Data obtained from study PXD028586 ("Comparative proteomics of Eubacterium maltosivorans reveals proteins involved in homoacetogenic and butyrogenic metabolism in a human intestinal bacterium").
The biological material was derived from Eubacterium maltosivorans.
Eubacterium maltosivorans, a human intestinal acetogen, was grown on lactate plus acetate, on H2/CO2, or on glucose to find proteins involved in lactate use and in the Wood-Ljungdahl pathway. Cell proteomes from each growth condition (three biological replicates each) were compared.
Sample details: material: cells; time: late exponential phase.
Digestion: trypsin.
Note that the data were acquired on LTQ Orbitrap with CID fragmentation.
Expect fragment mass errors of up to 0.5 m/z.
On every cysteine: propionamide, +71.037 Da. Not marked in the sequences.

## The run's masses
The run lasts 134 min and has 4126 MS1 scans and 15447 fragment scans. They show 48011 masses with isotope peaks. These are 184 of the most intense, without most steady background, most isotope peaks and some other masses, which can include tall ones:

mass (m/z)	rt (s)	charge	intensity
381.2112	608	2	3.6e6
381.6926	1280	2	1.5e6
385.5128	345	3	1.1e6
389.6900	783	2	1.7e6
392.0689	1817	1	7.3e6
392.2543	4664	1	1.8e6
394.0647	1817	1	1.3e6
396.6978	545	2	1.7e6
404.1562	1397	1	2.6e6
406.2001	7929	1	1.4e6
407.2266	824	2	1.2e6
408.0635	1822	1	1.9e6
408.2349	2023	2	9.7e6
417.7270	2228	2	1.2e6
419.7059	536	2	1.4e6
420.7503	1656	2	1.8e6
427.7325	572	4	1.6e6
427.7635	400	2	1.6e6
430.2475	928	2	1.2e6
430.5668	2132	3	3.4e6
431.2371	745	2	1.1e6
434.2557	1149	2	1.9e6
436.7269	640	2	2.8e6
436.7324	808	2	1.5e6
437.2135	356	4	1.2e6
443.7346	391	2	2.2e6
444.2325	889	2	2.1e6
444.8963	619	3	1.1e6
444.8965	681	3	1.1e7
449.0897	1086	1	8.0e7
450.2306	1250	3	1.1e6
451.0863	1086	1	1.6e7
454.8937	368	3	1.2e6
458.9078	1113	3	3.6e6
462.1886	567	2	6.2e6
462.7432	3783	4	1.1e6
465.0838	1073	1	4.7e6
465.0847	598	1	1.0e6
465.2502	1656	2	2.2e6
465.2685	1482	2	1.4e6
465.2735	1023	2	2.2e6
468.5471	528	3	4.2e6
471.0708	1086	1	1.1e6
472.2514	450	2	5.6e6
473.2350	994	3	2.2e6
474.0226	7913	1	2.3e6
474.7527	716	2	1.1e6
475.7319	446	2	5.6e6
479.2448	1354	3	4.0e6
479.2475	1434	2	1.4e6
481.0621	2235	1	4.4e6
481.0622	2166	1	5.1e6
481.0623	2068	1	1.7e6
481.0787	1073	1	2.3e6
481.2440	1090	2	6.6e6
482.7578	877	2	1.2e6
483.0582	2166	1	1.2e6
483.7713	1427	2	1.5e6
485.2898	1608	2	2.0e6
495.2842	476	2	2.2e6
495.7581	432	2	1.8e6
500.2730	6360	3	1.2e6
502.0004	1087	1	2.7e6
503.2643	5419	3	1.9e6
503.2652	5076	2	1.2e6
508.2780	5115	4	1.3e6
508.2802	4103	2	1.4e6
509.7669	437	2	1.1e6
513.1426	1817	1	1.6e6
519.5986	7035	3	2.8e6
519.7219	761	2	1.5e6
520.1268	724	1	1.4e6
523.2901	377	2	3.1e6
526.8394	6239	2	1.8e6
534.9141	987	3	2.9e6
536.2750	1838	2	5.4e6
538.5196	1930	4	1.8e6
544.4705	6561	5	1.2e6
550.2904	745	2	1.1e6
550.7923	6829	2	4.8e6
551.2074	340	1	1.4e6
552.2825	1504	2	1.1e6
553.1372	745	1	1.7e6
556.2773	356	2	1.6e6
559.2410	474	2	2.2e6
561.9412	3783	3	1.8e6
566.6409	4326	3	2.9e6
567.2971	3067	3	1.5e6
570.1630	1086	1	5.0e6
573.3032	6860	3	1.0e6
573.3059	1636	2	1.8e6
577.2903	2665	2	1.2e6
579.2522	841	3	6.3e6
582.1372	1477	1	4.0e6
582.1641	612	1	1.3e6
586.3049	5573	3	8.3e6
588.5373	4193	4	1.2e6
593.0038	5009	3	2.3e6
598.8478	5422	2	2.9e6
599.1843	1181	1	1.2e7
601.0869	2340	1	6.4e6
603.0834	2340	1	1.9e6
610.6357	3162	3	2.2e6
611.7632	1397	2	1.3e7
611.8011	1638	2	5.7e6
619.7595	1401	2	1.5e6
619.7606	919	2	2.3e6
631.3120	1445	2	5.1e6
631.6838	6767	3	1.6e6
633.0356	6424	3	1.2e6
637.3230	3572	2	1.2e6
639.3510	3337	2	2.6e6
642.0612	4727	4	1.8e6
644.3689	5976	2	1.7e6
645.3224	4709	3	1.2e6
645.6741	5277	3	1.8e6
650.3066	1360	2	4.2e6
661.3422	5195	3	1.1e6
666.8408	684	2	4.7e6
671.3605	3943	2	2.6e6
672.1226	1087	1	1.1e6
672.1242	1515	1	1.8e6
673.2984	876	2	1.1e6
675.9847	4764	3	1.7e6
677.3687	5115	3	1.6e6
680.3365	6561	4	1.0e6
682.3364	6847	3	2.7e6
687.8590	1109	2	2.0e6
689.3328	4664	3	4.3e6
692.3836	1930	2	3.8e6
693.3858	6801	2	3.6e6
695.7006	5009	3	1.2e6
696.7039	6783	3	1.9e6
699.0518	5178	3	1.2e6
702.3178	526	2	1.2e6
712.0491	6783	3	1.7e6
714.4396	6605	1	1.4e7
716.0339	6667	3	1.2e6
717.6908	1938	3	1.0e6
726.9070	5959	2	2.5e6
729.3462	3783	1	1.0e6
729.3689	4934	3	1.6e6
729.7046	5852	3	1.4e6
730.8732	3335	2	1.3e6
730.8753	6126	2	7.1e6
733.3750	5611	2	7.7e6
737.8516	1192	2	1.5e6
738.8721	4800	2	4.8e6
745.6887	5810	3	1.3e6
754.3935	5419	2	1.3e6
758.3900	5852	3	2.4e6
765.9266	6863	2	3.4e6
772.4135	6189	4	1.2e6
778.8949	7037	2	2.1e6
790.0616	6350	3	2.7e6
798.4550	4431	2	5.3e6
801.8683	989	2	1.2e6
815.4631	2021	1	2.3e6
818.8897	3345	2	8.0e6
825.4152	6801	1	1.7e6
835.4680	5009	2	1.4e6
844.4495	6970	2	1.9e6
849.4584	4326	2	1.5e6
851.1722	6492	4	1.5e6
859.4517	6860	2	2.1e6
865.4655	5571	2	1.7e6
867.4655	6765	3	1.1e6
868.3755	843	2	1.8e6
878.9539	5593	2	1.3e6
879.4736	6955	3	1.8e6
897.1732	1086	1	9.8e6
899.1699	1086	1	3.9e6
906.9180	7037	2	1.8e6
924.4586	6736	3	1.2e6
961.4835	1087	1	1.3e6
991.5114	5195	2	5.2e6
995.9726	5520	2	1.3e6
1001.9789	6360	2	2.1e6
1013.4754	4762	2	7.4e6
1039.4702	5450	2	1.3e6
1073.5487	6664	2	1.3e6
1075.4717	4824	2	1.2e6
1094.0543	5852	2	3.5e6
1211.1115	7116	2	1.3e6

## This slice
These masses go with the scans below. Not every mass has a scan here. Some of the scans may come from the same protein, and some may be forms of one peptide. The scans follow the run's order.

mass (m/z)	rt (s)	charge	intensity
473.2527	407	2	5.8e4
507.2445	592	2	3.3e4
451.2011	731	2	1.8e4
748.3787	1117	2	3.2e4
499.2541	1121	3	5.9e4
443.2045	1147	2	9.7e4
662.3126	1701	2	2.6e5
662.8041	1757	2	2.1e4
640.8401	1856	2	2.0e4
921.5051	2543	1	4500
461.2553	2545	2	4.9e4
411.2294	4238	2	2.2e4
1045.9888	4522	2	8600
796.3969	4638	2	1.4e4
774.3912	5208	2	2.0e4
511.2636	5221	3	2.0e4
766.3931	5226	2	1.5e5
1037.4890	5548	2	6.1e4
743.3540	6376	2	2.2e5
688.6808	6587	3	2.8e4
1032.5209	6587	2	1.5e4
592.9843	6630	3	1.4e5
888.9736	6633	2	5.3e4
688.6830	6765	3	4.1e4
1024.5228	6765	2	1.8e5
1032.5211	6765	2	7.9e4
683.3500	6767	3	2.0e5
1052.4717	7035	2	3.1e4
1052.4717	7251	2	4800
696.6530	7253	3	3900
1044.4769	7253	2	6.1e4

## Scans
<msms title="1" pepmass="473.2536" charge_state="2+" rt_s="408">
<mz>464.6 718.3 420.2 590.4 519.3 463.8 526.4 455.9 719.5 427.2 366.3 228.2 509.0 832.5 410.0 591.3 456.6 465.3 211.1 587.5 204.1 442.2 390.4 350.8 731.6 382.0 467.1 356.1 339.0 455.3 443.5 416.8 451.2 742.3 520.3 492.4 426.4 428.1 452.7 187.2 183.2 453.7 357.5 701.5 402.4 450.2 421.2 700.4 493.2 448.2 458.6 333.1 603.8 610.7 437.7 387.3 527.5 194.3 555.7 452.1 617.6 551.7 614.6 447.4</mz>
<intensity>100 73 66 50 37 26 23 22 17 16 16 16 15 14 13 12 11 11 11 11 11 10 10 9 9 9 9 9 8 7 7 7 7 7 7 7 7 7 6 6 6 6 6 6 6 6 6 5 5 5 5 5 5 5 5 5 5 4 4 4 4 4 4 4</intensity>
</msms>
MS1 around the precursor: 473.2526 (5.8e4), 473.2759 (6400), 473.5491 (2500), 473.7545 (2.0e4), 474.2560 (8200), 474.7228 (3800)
Peak assignments:
464.6 p-H2O 2+
718.3 y7
420.2 y4
590.4 y6
519.3 y5
526.4 b5
719.5 y7 isotope
427.2 b4
228.2 b2
832.5 y8
591.3 y6 isotope
211.1 b2-NH3
204.1 y2
350.8 y7-H2O 2+
356.1 b3
416.8 y8 2+
520.3 y5 isotope
428.1 b4 isotope
187.2 y2-NH3
421.2 y4 isotope
700.4 y7-H2O
333.1 y3
527.5 b5 isotope
Sequence: LNQAVSEGK
P(correct): 0.99

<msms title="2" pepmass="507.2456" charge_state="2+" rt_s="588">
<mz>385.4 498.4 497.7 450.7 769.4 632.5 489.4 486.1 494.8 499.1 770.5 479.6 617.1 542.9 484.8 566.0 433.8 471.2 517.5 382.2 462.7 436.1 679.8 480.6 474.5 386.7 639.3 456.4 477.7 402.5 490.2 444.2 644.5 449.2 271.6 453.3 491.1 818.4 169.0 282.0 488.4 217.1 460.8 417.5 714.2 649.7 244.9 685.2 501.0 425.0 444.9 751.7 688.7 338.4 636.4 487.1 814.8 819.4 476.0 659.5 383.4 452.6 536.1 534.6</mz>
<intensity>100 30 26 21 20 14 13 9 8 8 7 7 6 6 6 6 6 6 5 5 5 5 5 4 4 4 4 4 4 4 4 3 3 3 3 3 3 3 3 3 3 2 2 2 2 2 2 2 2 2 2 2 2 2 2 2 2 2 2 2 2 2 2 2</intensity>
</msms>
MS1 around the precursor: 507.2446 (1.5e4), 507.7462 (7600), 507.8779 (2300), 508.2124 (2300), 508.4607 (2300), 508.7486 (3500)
Peak assignments:
385.4 y6 2+
498.4 p-H2O 2+
450.7 y7 2+
769.4 y6
632.5 y5
770.5 y6 isotope
382.2 b3
217.1 a2
383.4 b3 isotope
Sequence: IMHDDNIR
P(correct): 0.98

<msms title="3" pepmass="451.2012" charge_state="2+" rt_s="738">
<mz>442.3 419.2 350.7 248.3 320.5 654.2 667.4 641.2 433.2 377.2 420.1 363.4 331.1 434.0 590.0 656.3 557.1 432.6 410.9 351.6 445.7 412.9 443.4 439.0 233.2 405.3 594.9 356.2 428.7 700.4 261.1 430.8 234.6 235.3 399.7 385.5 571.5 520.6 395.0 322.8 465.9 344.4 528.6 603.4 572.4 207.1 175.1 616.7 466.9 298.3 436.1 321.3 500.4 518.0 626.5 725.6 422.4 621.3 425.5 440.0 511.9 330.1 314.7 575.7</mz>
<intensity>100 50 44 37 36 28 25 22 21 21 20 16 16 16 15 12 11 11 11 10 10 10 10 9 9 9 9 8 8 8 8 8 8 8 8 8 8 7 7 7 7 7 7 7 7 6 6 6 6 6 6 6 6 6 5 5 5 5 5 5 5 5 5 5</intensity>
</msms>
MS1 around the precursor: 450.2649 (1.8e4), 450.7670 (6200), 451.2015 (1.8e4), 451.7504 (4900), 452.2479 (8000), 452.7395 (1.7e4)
Peak assignments:
442.3 p-H2O 2+
248.3 y2
654.2 b5
641.2 y5
363.4 y3
233.2 a2
261.1 b2
Sequence: M(ox)IDYDTK
P(correct): 0.85

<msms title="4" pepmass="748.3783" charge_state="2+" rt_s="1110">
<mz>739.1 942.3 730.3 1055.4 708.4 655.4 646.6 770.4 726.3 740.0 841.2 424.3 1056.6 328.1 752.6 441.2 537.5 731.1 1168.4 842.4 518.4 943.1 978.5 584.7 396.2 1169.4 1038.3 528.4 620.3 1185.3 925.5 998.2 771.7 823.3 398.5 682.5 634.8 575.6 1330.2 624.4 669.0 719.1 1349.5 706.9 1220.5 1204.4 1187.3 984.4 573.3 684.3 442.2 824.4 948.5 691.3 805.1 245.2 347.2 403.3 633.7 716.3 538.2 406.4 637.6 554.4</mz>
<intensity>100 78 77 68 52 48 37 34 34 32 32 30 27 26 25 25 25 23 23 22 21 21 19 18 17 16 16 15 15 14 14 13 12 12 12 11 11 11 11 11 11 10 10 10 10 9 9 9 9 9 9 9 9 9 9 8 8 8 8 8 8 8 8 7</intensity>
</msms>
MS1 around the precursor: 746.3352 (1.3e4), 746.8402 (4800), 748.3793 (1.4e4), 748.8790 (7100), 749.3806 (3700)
Peak assignments:
739.1 p-H2O 2+
942.3 y9
1055.4 y10
708.4 b8-H2O
655.4 y6 or b7
770.4 y7
726.3 b8
841.2 y8
424.3 b5-NH3
1056.6 y10 isotope
328.1 b4
441.2 b5
1168.4 y11
518.4 y5 or b11 2+
943.1 y9 isotope
978.5 b10
584.7 y11 2+
1169.4 y11 isotope
1038.3 y10-NH3
528.4 y10 2+
823.3 b9-H2O or y8-H2O
1349.5 b14
1220.5 b13
442.2 b5 isotope
691.3 y13 2+
347.2 y3
554.4 b6
Sequence: GGNVILTADHGNAEK
P(correct): 0.99

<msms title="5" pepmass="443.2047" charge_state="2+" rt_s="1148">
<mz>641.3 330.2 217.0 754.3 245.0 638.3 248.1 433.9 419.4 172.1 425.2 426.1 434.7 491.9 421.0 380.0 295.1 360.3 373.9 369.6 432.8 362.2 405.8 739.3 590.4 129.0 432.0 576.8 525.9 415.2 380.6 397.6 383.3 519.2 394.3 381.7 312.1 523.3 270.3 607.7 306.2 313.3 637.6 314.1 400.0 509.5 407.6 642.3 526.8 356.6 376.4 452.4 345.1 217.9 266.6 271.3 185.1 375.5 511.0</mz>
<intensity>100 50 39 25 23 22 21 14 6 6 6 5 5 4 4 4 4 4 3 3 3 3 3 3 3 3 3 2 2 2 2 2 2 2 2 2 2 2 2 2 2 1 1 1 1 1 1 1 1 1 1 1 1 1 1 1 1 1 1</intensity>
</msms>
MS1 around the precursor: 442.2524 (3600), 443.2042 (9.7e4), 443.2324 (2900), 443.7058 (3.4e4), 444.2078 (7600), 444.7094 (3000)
Against scan 3, this peptide measures about 15.99 Da lighter. Recurring here: scan 3's y2 and y5. Shifted by that mass: that scan's b2 to 245.0, b5 to 638.3.
Peak assignments:
641.3 y5
217.0 a2
754.3 y6
245.0 b2
638.3 b5
248.1 y2
433.9 p-H2O 2+
360.3 b3
739.3 b6
129.0 y1-H2O
642.3 y5 isotope
Sequence: MIDYDTK
P(correct): 0.99

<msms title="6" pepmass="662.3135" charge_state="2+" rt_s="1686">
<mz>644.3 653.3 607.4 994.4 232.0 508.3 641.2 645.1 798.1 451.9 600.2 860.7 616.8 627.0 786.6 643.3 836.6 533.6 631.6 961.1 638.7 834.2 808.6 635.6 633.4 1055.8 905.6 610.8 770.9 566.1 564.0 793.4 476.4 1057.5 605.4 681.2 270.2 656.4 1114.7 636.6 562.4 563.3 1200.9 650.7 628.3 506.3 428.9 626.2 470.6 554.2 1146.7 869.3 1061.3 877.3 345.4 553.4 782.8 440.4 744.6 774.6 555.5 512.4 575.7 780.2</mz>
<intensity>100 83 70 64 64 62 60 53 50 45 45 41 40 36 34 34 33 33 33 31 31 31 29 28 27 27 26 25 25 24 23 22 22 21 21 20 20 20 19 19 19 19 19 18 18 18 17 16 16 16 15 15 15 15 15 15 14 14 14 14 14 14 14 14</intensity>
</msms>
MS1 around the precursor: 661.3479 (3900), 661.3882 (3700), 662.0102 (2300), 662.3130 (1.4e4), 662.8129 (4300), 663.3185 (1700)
Peak assignments:
653.3 p-H2O 2+
607.4 y5
994.4 y9
232.0 y2
508.3 y4
836.6 y7
562.4 y10 2+
345.4 y3
Sequence: EAEGTNDVYIGR
P(correct): 0.99

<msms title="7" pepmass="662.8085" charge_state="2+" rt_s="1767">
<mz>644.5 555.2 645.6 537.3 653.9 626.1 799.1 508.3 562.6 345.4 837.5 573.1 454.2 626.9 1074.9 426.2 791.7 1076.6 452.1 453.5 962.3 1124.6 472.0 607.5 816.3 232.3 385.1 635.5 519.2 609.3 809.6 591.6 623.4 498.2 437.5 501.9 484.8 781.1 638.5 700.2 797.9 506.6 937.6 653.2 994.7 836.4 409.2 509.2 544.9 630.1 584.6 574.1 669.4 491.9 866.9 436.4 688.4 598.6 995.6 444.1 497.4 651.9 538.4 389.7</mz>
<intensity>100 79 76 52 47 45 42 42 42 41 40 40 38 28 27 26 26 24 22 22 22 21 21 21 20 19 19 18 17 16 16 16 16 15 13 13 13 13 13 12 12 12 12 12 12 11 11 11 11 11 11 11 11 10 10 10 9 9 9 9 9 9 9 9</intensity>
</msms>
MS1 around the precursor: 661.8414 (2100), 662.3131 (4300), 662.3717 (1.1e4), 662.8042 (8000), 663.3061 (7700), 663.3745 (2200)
Relative to scan 6, this peptide measures about 0.99 Da heavier. Recurring here: that scan's y2, y3, y4, y5 and y10 2+.
Peak assignments:
653.9 p-H2O 2+
508.3 y4
562.6 y10 2+
345.4 y3
837.5 y7
962.3 b9-H2O
1124.6 y10
607.5 y5
232.3 y2
509.2 y4 isotope
598.6 y11 2+
Sequence: EAEGTN(deam)DVYIGR
P(correct): 0.85
Other contenders: EAEGTNDVYIGR selected as M+1 (0.05)
Deamidation and a 13C precursor both add about 1 Da.

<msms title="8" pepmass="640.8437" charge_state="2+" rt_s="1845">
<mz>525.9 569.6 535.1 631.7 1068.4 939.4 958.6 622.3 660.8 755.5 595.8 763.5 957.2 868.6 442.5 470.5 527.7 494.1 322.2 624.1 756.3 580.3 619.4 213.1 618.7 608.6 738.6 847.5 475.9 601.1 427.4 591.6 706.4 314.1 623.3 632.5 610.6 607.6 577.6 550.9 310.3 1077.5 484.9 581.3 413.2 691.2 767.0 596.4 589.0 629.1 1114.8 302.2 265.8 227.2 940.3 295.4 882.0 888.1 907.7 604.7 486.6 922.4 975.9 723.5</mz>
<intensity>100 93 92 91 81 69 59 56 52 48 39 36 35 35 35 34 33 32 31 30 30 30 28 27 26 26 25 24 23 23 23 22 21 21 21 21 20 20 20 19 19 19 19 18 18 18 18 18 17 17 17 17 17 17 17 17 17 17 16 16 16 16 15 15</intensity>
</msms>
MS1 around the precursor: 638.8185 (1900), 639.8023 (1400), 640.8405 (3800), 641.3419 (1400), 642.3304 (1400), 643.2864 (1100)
Peak assignments:
631.7 p-H2O 2+
1068.4 y9
939.4 y8
755.5 y6
868.6 y7
470.5 y8 2+
213.1 b2
591.6 y10 2+
314.1 a3
310.3 y2
413.2 b4
940.3 y8 isotope
922.4 y8-NH3
Sequence: VLEAIDSDKYK
P(correct): 0.99

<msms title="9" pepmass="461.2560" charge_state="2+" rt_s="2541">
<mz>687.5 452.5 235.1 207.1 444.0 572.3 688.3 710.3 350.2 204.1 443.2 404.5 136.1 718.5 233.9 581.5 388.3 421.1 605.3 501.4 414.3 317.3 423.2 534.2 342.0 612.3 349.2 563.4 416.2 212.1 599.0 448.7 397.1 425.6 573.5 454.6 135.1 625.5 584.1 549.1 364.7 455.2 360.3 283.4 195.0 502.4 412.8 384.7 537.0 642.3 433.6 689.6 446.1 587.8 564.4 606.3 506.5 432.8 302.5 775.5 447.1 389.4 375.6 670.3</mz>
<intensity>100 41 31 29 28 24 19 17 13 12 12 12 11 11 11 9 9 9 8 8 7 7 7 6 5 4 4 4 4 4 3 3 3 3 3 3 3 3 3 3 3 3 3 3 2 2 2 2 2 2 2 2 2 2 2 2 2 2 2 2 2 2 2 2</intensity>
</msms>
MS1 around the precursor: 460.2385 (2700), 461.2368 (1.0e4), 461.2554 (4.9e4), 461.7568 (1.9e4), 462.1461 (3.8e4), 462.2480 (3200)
Peak assignments:
687.5 y7
452.5 p-H2O 2+
235.1 b2
207.1 a2
572.3 y6
688.3 y7 isotope
350.2 b3
204.1 y2
136.1 immonium Y
718.5 b7
388.3 y4
421.1 b4
605.3 b6
501.4 y5
317.3 y3
534.2 b5
573.5 y6 isotope
502.4 y5 isotope
606.3 b6 isotope
389.4 y4 isotope
Sequence: AYDAIALGK
P(correct): 0.99

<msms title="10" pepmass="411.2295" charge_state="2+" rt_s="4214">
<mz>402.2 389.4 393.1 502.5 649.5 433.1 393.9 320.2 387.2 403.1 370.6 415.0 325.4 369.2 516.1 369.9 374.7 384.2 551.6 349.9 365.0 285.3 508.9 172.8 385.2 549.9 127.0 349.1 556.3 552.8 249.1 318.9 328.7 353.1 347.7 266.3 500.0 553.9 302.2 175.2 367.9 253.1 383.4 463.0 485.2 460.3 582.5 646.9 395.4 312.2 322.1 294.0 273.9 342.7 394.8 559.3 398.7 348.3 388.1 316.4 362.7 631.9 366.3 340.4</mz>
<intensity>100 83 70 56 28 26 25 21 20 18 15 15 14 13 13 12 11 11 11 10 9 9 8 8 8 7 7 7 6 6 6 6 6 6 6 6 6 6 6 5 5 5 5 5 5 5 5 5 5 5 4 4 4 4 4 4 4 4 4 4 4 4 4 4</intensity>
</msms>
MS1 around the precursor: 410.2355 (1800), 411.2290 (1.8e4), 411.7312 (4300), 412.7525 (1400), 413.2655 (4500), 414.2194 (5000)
Peak assignments:
402.2 p-H2O 2+
389.4 y3
502.5 y4
649.5 y5
433.1 b4
320.2 b3
325.4 y5 2+
302.2 b3-H2O
175.2 y1
Sequence: GDFLTLR
P(correct): 0.85

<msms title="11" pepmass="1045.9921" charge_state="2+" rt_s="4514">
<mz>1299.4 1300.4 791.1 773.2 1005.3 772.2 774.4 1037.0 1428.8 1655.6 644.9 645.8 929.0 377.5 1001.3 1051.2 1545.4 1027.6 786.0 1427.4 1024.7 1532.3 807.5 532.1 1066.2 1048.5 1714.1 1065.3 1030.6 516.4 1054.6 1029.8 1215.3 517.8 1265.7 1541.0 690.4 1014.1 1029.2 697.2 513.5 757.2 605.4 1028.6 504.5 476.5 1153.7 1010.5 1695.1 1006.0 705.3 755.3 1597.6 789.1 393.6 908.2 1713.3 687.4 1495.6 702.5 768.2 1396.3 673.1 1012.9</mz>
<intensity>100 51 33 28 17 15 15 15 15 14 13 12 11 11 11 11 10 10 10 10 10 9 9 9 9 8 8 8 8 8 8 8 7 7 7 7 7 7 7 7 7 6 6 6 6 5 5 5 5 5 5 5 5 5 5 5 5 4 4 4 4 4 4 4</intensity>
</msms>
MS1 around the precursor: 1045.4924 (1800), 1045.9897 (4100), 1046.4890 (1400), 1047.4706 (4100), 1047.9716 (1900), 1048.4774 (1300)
Peak assignments:
1299.4 y11
1300.4 y11 isotope
791.1 b7
773.2 b7-H2O
774.4 b7-H2O isotope
1655.6 y14
1427.4 y12
532.1 b5-H2O
605.4 y5
1597.6 b14-NH3
908.2 y8-H2O
768.2 y6
Sequence: VATYDLQPEM(ox)SAYEVTEK selected as M+1
P(correct): 0.90

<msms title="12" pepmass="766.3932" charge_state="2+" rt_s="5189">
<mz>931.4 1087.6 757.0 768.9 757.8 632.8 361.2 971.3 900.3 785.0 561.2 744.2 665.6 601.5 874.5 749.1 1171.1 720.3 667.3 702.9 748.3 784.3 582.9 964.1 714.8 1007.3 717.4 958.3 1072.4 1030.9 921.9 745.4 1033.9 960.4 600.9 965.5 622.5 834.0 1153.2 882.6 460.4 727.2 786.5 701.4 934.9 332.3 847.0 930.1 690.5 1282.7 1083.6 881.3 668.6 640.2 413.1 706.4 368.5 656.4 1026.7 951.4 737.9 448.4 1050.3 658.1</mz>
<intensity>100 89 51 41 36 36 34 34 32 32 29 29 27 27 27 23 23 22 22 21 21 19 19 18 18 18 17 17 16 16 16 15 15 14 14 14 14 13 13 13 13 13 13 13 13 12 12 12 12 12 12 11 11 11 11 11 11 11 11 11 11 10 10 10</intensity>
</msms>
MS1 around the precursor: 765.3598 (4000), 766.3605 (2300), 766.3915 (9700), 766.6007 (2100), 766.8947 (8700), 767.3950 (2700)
Peak assignments:
931.4 y9
1087.6 y11
757.0 p-H2O 2+
361.2 y3
971.3 b10
900.3 b9
561.2 y5
874.5 y8
1072.4 b11
600.9 y12 2+
460.4 y4
1282.7 b13-H2O
640.2 b7-H2O
Sequence: MAEIGVGEIATVEGR
P(correct): 0.99

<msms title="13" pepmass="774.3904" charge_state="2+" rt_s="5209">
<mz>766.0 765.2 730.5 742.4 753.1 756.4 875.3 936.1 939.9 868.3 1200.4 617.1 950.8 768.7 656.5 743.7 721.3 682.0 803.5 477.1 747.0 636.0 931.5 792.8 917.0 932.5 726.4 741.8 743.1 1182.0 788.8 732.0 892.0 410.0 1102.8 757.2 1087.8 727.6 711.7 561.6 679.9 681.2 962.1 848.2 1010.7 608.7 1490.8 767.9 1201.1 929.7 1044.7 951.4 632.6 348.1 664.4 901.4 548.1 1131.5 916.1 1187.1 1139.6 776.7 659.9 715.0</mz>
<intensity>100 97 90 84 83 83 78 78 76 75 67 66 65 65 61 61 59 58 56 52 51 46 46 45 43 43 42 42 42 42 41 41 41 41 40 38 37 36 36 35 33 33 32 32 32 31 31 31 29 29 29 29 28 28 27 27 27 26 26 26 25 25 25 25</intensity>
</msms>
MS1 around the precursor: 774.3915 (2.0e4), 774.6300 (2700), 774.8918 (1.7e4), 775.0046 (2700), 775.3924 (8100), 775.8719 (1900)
Relative to scan 12, the neutral mass is about 15.99 Da heavier. Shared peaks include scan 12's y9 and y11. Shifted by that mass: scan 12's b9 to 916.1.
Peak assignments:
765.2 p-H2O 2+
1200.4 y12
617.1 b6
931.5 y9
1087.8 y11
348.1 b3
916.1 b9
Sequence: M(ox)AEIGVGEIATVEGR
P(correct): 0.90

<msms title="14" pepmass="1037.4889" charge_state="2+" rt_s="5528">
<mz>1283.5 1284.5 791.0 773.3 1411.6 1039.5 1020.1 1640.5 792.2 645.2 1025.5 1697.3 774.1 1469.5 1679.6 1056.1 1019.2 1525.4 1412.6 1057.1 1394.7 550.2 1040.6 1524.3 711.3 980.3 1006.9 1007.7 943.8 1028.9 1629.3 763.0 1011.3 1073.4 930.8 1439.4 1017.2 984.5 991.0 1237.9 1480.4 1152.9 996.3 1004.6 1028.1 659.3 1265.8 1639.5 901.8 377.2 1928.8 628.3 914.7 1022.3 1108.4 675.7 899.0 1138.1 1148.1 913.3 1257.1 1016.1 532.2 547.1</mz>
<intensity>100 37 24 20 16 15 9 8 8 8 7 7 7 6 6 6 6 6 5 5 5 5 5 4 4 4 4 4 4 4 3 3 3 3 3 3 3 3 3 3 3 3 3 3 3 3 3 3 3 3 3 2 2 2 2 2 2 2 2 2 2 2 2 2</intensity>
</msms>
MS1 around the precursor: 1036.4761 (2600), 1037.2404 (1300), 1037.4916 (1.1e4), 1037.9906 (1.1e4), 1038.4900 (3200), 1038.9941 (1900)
Peak assignments:
1283.5 y11
1284.5 y11 isotope
791.0 b7
773.3 b7-H2O
1411.6 y12
645.2 b6-H2O
1469.5 b13
1679.6 b15-H2O
1412.6 y12 isotope
1017.2 b9
1639.5 y14
901.8 y15 2+
1148.1 b10
Sequence: VATYDLQPEMSAYEVTEK
P(correct): 0.99

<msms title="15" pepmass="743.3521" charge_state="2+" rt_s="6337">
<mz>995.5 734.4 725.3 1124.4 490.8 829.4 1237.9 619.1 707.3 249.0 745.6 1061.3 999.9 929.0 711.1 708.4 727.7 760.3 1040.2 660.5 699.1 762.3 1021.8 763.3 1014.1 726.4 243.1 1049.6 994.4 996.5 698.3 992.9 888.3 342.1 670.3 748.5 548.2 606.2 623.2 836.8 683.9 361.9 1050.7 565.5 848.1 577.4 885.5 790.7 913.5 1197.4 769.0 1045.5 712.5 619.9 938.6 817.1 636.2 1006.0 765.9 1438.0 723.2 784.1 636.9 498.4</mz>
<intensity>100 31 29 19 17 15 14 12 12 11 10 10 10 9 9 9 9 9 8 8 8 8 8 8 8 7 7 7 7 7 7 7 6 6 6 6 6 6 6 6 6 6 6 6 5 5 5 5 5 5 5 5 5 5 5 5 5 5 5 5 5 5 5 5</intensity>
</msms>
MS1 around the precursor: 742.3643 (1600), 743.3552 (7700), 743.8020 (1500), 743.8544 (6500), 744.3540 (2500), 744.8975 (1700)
Peak assignments:
995.5 y8
734.4 p-H2O 2+
1124.4 y9
619.1 y5-NH3 or y10 2+
249.0 b2
996.5 y8 isotope
548.2 y4-NH3
1197.4 b10
636.2 y5
498.4 y8 2+
Sequence: TFIEPDFAEFNR
P(correct): 0.99

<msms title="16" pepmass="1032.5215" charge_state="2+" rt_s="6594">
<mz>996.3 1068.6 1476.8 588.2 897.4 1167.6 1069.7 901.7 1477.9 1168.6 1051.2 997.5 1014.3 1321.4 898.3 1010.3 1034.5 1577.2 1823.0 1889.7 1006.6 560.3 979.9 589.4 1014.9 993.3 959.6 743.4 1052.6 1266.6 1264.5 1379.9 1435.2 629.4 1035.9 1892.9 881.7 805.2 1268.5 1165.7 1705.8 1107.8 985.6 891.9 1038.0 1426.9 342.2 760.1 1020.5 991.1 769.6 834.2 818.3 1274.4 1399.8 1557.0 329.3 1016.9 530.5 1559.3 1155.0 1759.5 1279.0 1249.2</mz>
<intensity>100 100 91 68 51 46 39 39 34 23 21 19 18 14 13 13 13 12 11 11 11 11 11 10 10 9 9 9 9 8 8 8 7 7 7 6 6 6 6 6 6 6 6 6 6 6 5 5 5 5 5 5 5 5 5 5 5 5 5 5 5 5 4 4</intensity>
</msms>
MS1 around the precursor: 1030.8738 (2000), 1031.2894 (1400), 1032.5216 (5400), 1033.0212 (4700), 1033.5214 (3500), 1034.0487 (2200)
Peak assignments:
996.3 b9
1068.6 y9
1476.8 y13
588.2 b5
897.4 b8
1167.6 y10
1069.7 y9 isotope
901.7 y16 2+
1477.9 y13 isotope
1168.6 y10 isotope
997.5 b9 isotope
1321.4 b12
898.3 b8 isotope
1889.7 b17
560.3 a5
743.4 y6
1266.6 y11
1379.9 y12
629.4 y5
342.2 b3-H2O
Sequence: M(ox)DPEVPLVVPEVNPEDLR
P(correct): 0.99

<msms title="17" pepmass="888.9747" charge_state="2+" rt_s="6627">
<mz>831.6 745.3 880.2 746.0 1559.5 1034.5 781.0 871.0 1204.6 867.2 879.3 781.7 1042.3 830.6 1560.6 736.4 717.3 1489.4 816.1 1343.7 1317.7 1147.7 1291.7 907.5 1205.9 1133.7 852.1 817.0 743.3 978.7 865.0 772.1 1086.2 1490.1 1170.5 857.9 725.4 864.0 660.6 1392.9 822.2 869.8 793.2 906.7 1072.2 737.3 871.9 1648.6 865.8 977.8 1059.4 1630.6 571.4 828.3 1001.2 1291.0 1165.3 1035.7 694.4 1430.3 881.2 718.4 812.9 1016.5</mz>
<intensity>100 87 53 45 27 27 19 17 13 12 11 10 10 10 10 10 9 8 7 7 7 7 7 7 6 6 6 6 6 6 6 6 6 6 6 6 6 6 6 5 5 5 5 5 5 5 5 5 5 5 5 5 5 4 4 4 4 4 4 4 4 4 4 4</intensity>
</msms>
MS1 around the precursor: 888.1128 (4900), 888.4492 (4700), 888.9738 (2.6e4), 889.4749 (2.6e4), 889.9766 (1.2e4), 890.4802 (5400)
Peak assignments:
831.6 y16 2+
745.3 y14 2+
880.2 p-H2O 2+
1559.5 b15
1034.5 y9
781.0 y15 2+
1204.6 y11
1042.3 b11-H2O
830.6 y7
736.4 y14-H2O 2+
717.3 y6
1317.7 b13
1147.7 y10
1291.7 y12
743.3 b8
1170.5 b12-H2O
725.4 b8-H2O
1630.6 b16
1035.7 y9 isotope
718.4 y6 isotope
1016.5 y9-H2O
Sequence: DTAPTSGLGFIKELEAK
P(correct): 0.99

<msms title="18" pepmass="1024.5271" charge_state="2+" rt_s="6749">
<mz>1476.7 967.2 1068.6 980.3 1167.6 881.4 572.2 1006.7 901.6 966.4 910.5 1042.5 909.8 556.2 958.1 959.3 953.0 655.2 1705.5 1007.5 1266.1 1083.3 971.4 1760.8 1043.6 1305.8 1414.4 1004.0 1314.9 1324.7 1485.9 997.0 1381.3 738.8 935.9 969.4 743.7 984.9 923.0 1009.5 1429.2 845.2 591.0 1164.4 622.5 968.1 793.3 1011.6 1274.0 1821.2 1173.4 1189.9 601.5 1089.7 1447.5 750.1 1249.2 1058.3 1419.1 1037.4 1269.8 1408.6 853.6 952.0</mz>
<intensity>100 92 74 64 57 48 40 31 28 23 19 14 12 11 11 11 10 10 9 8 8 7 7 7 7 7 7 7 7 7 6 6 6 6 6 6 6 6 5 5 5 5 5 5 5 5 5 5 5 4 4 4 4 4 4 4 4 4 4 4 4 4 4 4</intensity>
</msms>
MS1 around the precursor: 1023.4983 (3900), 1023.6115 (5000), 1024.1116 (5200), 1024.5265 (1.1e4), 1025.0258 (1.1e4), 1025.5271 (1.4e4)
Relative to scan 16, the neutral mass is about 15.99 Da lighter. Shared peaks include that scan's y9, y10, y13 and y16 2+. Moved by the same mass: scan 16's b5 to 572.2, b8 to 881.4, b9 to 980.3.
Peak assignments:
1476.7 y13
1068.6 y9
980.3 b9
1167.6 y10
881.4 b8
572.2 b5
901.6 y16 2+
971.4 y8
1760.8 b16
738.8 y13 2+
Sequence: MDPEVPLVVPEVNPEDLR
P(correct): 0.90

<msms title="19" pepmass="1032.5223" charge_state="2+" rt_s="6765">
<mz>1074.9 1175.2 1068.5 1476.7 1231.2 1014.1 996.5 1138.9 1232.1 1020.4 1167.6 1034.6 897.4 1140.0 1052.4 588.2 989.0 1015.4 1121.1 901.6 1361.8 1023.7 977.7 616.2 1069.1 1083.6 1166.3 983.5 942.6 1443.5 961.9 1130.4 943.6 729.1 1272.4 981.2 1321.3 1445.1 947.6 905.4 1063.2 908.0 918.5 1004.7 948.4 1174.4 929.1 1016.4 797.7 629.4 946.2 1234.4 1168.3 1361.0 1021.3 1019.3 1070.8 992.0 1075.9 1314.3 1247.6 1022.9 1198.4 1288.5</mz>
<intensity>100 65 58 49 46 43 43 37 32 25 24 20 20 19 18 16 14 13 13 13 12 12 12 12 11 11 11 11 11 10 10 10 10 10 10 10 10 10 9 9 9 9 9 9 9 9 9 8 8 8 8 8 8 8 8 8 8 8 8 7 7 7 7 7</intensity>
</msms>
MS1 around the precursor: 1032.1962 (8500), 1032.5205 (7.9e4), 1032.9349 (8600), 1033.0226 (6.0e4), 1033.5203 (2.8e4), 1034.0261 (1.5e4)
The same precursor as scan 16, but 3 min later. The peaks in common include that scan's b5, b8, b9, y5, y9, y10, y13 and y16 2+.
Peak assignments:
1068.5 y9
1476.7 y13
996.5 b9
1167.6 y10
897.4 b8
588.2 b5
901.6 y16 2+
1361.8 y12-H2O
1023.7 p-H2O 2+
629.4 y5
Sequence: M(ox)DPEVPLVVPEVNPEDLR
P(correct): 0.90

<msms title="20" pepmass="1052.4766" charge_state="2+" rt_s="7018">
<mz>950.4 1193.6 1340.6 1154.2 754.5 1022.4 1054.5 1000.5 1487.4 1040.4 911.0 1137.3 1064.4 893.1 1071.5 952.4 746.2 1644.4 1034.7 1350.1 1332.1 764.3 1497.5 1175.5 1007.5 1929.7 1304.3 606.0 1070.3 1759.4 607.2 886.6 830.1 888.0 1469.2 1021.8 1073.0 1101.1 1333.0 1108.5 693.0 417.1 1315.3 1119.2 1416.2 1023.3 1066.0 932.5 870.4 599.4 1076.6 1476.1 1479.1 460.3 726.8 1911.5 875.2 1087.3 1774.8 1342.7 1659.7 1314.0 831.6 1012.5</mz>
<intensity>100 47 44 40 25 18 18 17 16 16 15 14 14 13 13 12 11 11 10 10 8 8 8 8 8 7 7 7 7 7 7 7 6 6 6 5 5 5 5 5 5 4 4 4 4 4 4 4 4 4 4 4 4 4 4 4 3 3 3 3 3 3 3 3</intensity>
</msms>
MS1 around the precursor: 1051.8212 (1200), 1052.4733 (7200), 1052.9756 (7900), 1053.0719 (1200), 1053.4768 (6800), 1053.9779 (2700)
Peak assignments:
950.4 y8
1193.6 y10
1340.6 y11
1154.2 b10
754.5 y6
1022.4 b9-H2O
1487.4 y12
1040.4 b9
911.0 b8
1137.3 b10-NH3
1064.4 y9
893.1 b8-H2O
952.4 y16 2+
746.2 b7-H2O
1644.4 b14
764.3 b7
1497.5 b13
1175.5 y10-H2O
1929.7 b17
888.0 y15 2+
417.1 a4
1023.3 b9-H2O isotope
460.3 y4
1774.8 y15
1659.7 y14
Sequence: SIEDGDFFENPVFM(ox)DGIR
P(correct): 0.99

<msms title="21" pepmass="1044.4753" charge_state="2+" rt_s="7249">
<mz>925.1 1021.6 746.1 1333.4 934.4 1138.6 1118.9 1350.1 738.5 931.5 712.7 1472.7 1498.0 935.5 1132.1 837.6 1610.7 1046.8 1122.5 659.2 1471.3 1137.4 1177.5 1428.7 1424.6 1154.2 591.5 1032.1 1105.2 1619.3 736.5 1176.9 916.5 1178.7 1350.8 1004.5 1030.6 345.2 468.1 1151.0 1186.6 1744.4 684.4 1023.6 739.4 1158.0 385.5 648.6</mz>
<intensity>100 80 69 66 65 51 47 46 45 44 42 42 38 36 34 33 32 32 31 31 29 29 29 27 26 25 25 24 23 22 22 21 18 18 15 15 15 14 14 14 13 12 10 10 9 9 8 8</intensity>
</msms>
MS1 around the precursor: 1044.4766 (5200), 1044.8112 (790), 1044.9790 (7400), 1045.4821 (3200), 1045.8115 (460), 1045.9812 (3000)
Compared with scan 20, this peptide measures about 16.00 Da lighter. Shifted by that mass: that scan's y6 to 738.5, y8 to 934.4, y10 to 1177.5.
Peak assignments:
934.4 y8
738.5 y6
935.5 y8 isotope
837.6 y7
1610.7 b14-H2O
1137.4 b10-NH3
1177.5 y10
591.5 y5
736.5 y12 2+
916.5 y8-H2O
1178.7 y10 isotope
1030.6 y9-H2O
345.2 y3
739.4 y6 isotope
Sequence: SIEDGDFFENPVFMDGIR
P(correct): 0.90

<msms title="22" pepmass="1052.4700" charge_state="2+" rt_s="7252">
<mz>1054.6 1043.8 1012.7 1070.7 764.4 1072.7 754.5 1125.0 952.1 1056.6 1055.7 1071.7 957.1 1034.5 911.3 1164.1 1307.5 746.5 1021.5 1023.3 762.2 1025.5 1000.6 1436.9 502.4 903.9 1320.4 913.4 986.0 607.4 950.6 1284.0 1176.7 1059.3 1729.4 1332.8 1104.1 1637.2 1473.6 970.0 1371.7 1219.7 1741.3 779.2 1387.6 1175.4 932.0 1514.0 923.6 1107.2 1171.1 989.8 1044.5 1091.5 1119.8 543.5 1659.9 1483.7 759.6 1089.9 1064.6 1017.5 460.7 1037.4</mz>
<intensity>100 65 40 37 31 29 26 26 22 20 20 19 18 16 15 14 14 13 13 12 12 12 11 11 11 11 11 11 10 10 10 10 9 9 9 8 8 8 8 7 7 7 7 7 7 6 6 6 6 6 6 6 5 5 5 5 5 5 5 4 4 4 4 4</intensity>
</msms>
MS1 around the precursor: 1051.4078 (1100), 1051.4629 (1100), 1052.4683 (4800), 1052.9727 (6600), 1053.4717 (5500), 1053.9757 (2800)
Same precursor as scan 20, but 4 min later. Recurring here: that scan's b7, b8, y6, y8, y9 and y14.
Peak assignments:
1043.8 p-H2O 2+
764.4 b7
754.5 y6
911.3 b8
746.5 b7-H2O
502.4 b5
607.4 y5
950.6 y8
1176.7 y10-NH3
1332.8 b12-H2O
1659.9 y14
1064.6 y9
Sequence: SIEDGDFFENPVFM(ox)DGIR
P(correct): 0.99

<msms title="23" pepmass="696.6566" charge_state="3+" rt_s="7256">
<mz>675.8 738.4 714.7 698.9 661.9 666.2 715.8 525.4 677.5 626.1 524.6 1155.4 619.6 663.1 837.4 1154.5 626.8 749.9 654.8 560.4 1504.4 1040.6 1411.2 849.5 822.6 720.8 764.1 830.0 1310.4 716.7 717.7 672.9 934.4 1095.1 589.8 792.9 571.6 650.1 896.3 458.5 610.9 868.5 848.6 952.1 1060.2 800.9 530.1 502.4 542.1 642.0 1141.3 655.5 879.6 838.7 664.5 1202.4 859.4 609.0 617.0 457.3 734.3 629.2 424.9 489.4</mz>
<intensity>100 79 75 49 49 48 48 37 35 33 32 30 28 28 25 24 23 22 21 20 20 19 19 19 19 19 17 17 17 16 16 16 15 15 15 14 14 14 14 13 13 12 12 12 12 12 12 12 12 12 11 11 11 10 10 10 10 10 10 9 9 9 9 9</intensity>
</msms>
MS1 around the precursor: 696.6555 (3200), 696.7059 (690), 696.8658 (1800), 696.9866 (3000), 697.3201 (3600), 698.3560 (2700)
Same neutral mass as scan 21, at another charge and at about the same time. Shared peaks include that scan's y6, y7 and y8.
Peak assignments:
675.8 b12 2+
738.4 y6
626.1 b11 2+
524.6 y9 2+
837.4 y7
1154.5 b10
1040.6 b9
822.6 y14 2+
934.4 y8
589.8 y10 2+
502.4 b5
Sequence: SIEDGDFFENPVFMDGIR
P(correct): 0.99

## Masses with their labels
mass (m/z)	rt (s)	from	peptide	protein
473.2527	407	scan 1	LNQAVSEGK	Carbon monoxide dehydrogenase (A0A4P9CET5)
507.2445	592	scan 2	IMHDDNIR	asd
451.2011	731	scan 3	M(ox)IDYDTK	gpmI
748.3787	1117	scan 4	GGNVILTADHGNAEK	gpmI
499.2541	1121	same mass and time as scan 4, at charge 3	GGNVILTADHGNAEK	gpmI
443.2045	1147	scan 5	MIDYDTK	gpmI
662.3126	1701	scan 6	EAEGTNDVYIGR	asd
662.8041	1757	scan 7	EAEGTN(deam)DVYIGR	asd
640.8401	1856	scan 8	VLEAIDSDKYK	gpmI
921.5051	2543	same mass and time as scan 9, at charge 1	AYDAIALGK	gpmI
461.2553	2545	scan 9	AYDAIALGK	gpmI
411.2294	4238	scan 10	GDFLTLR	Carbon monoxide dehydrogenase (A0A4P9CET5)
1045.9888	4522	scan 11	VATYDLQPEM(ox)SAYEVTEK selected as M+1	gpmI
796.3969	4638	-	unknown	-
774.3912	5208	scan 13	M(ox)AEIGVGEIATVEGR	gpmI
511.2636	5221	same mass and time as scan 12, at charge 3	MAEIGVGEIATVEGR	gpmI
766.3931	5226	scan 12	MAEIGVGEIATVEGR	gpmI
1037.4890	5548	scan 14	VATYDLQPEMSAYEVTEK	gpmI
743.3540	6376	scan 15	TFIEPDFAEFNR	gpmI
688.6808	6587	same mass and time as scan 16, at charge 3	M(ox)DPEVPLVVPEVNPEDLR	asd
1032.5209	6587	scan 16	M(ox)DPEVPLVVPEVNPEDLR	asd
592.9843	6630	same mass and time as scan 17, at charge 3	DTAPTSGLGFIKELEAK	gpmI
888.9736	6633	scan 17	DTAPTSGLGFIKELEAK	gpmI
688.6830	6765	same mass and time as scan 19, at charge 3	M(ox)DPEVPLVVPEVNPEDLR	asd
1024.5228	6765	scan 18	MDPEVPLVVPEVNPEDLR	asd
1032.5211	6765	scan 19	M(ox)DPEVPLVVPEVNPEDLR	asd
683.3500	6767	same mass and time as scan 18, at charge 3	MDPEVPLVVPEVNPEDLR	asd
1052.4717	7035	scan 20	SIEDGDFFENPVFM(ox)DGIR	gpmI
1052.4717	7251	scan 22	SIEDGDFFENPVFM(ox)DGIR	gpmI
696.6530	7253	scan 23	SIEDGDFFENPVFMDGIR	gpmI
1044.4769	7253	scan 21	SIEDGDFFENPVFMDGIR	gpmI

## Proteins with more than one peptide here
- Scans 1 and 10: 2 peptides of Carbon monoxide dehydrogenase (CPZ25_018675, A0A4P9CET5). These scans cover residues 81-96 of its 256 residues.
- Scans 2, 6, 7, 16, 18 and 19: 3 peptides of Aspartate-semialdehyde dehydrogenase (asd, A0A4P9CCV5). These scans cover residues 102-119, 216-223 and 280-291 of its 332 residues.
- Scans 3, 4, 5, 8, 9, 11, 12, 13, 14, 15, 17, 20, 21, 22 and 23: 9 peptides of 2,3-bisphosphoglycerate-independent phosphoglycerate mutase (gpmI, A0A4P9CB31). These scans cover residues 85-102, 154-185, 201-209, 268-279, 362-390 and 433-454 of its 510 residues.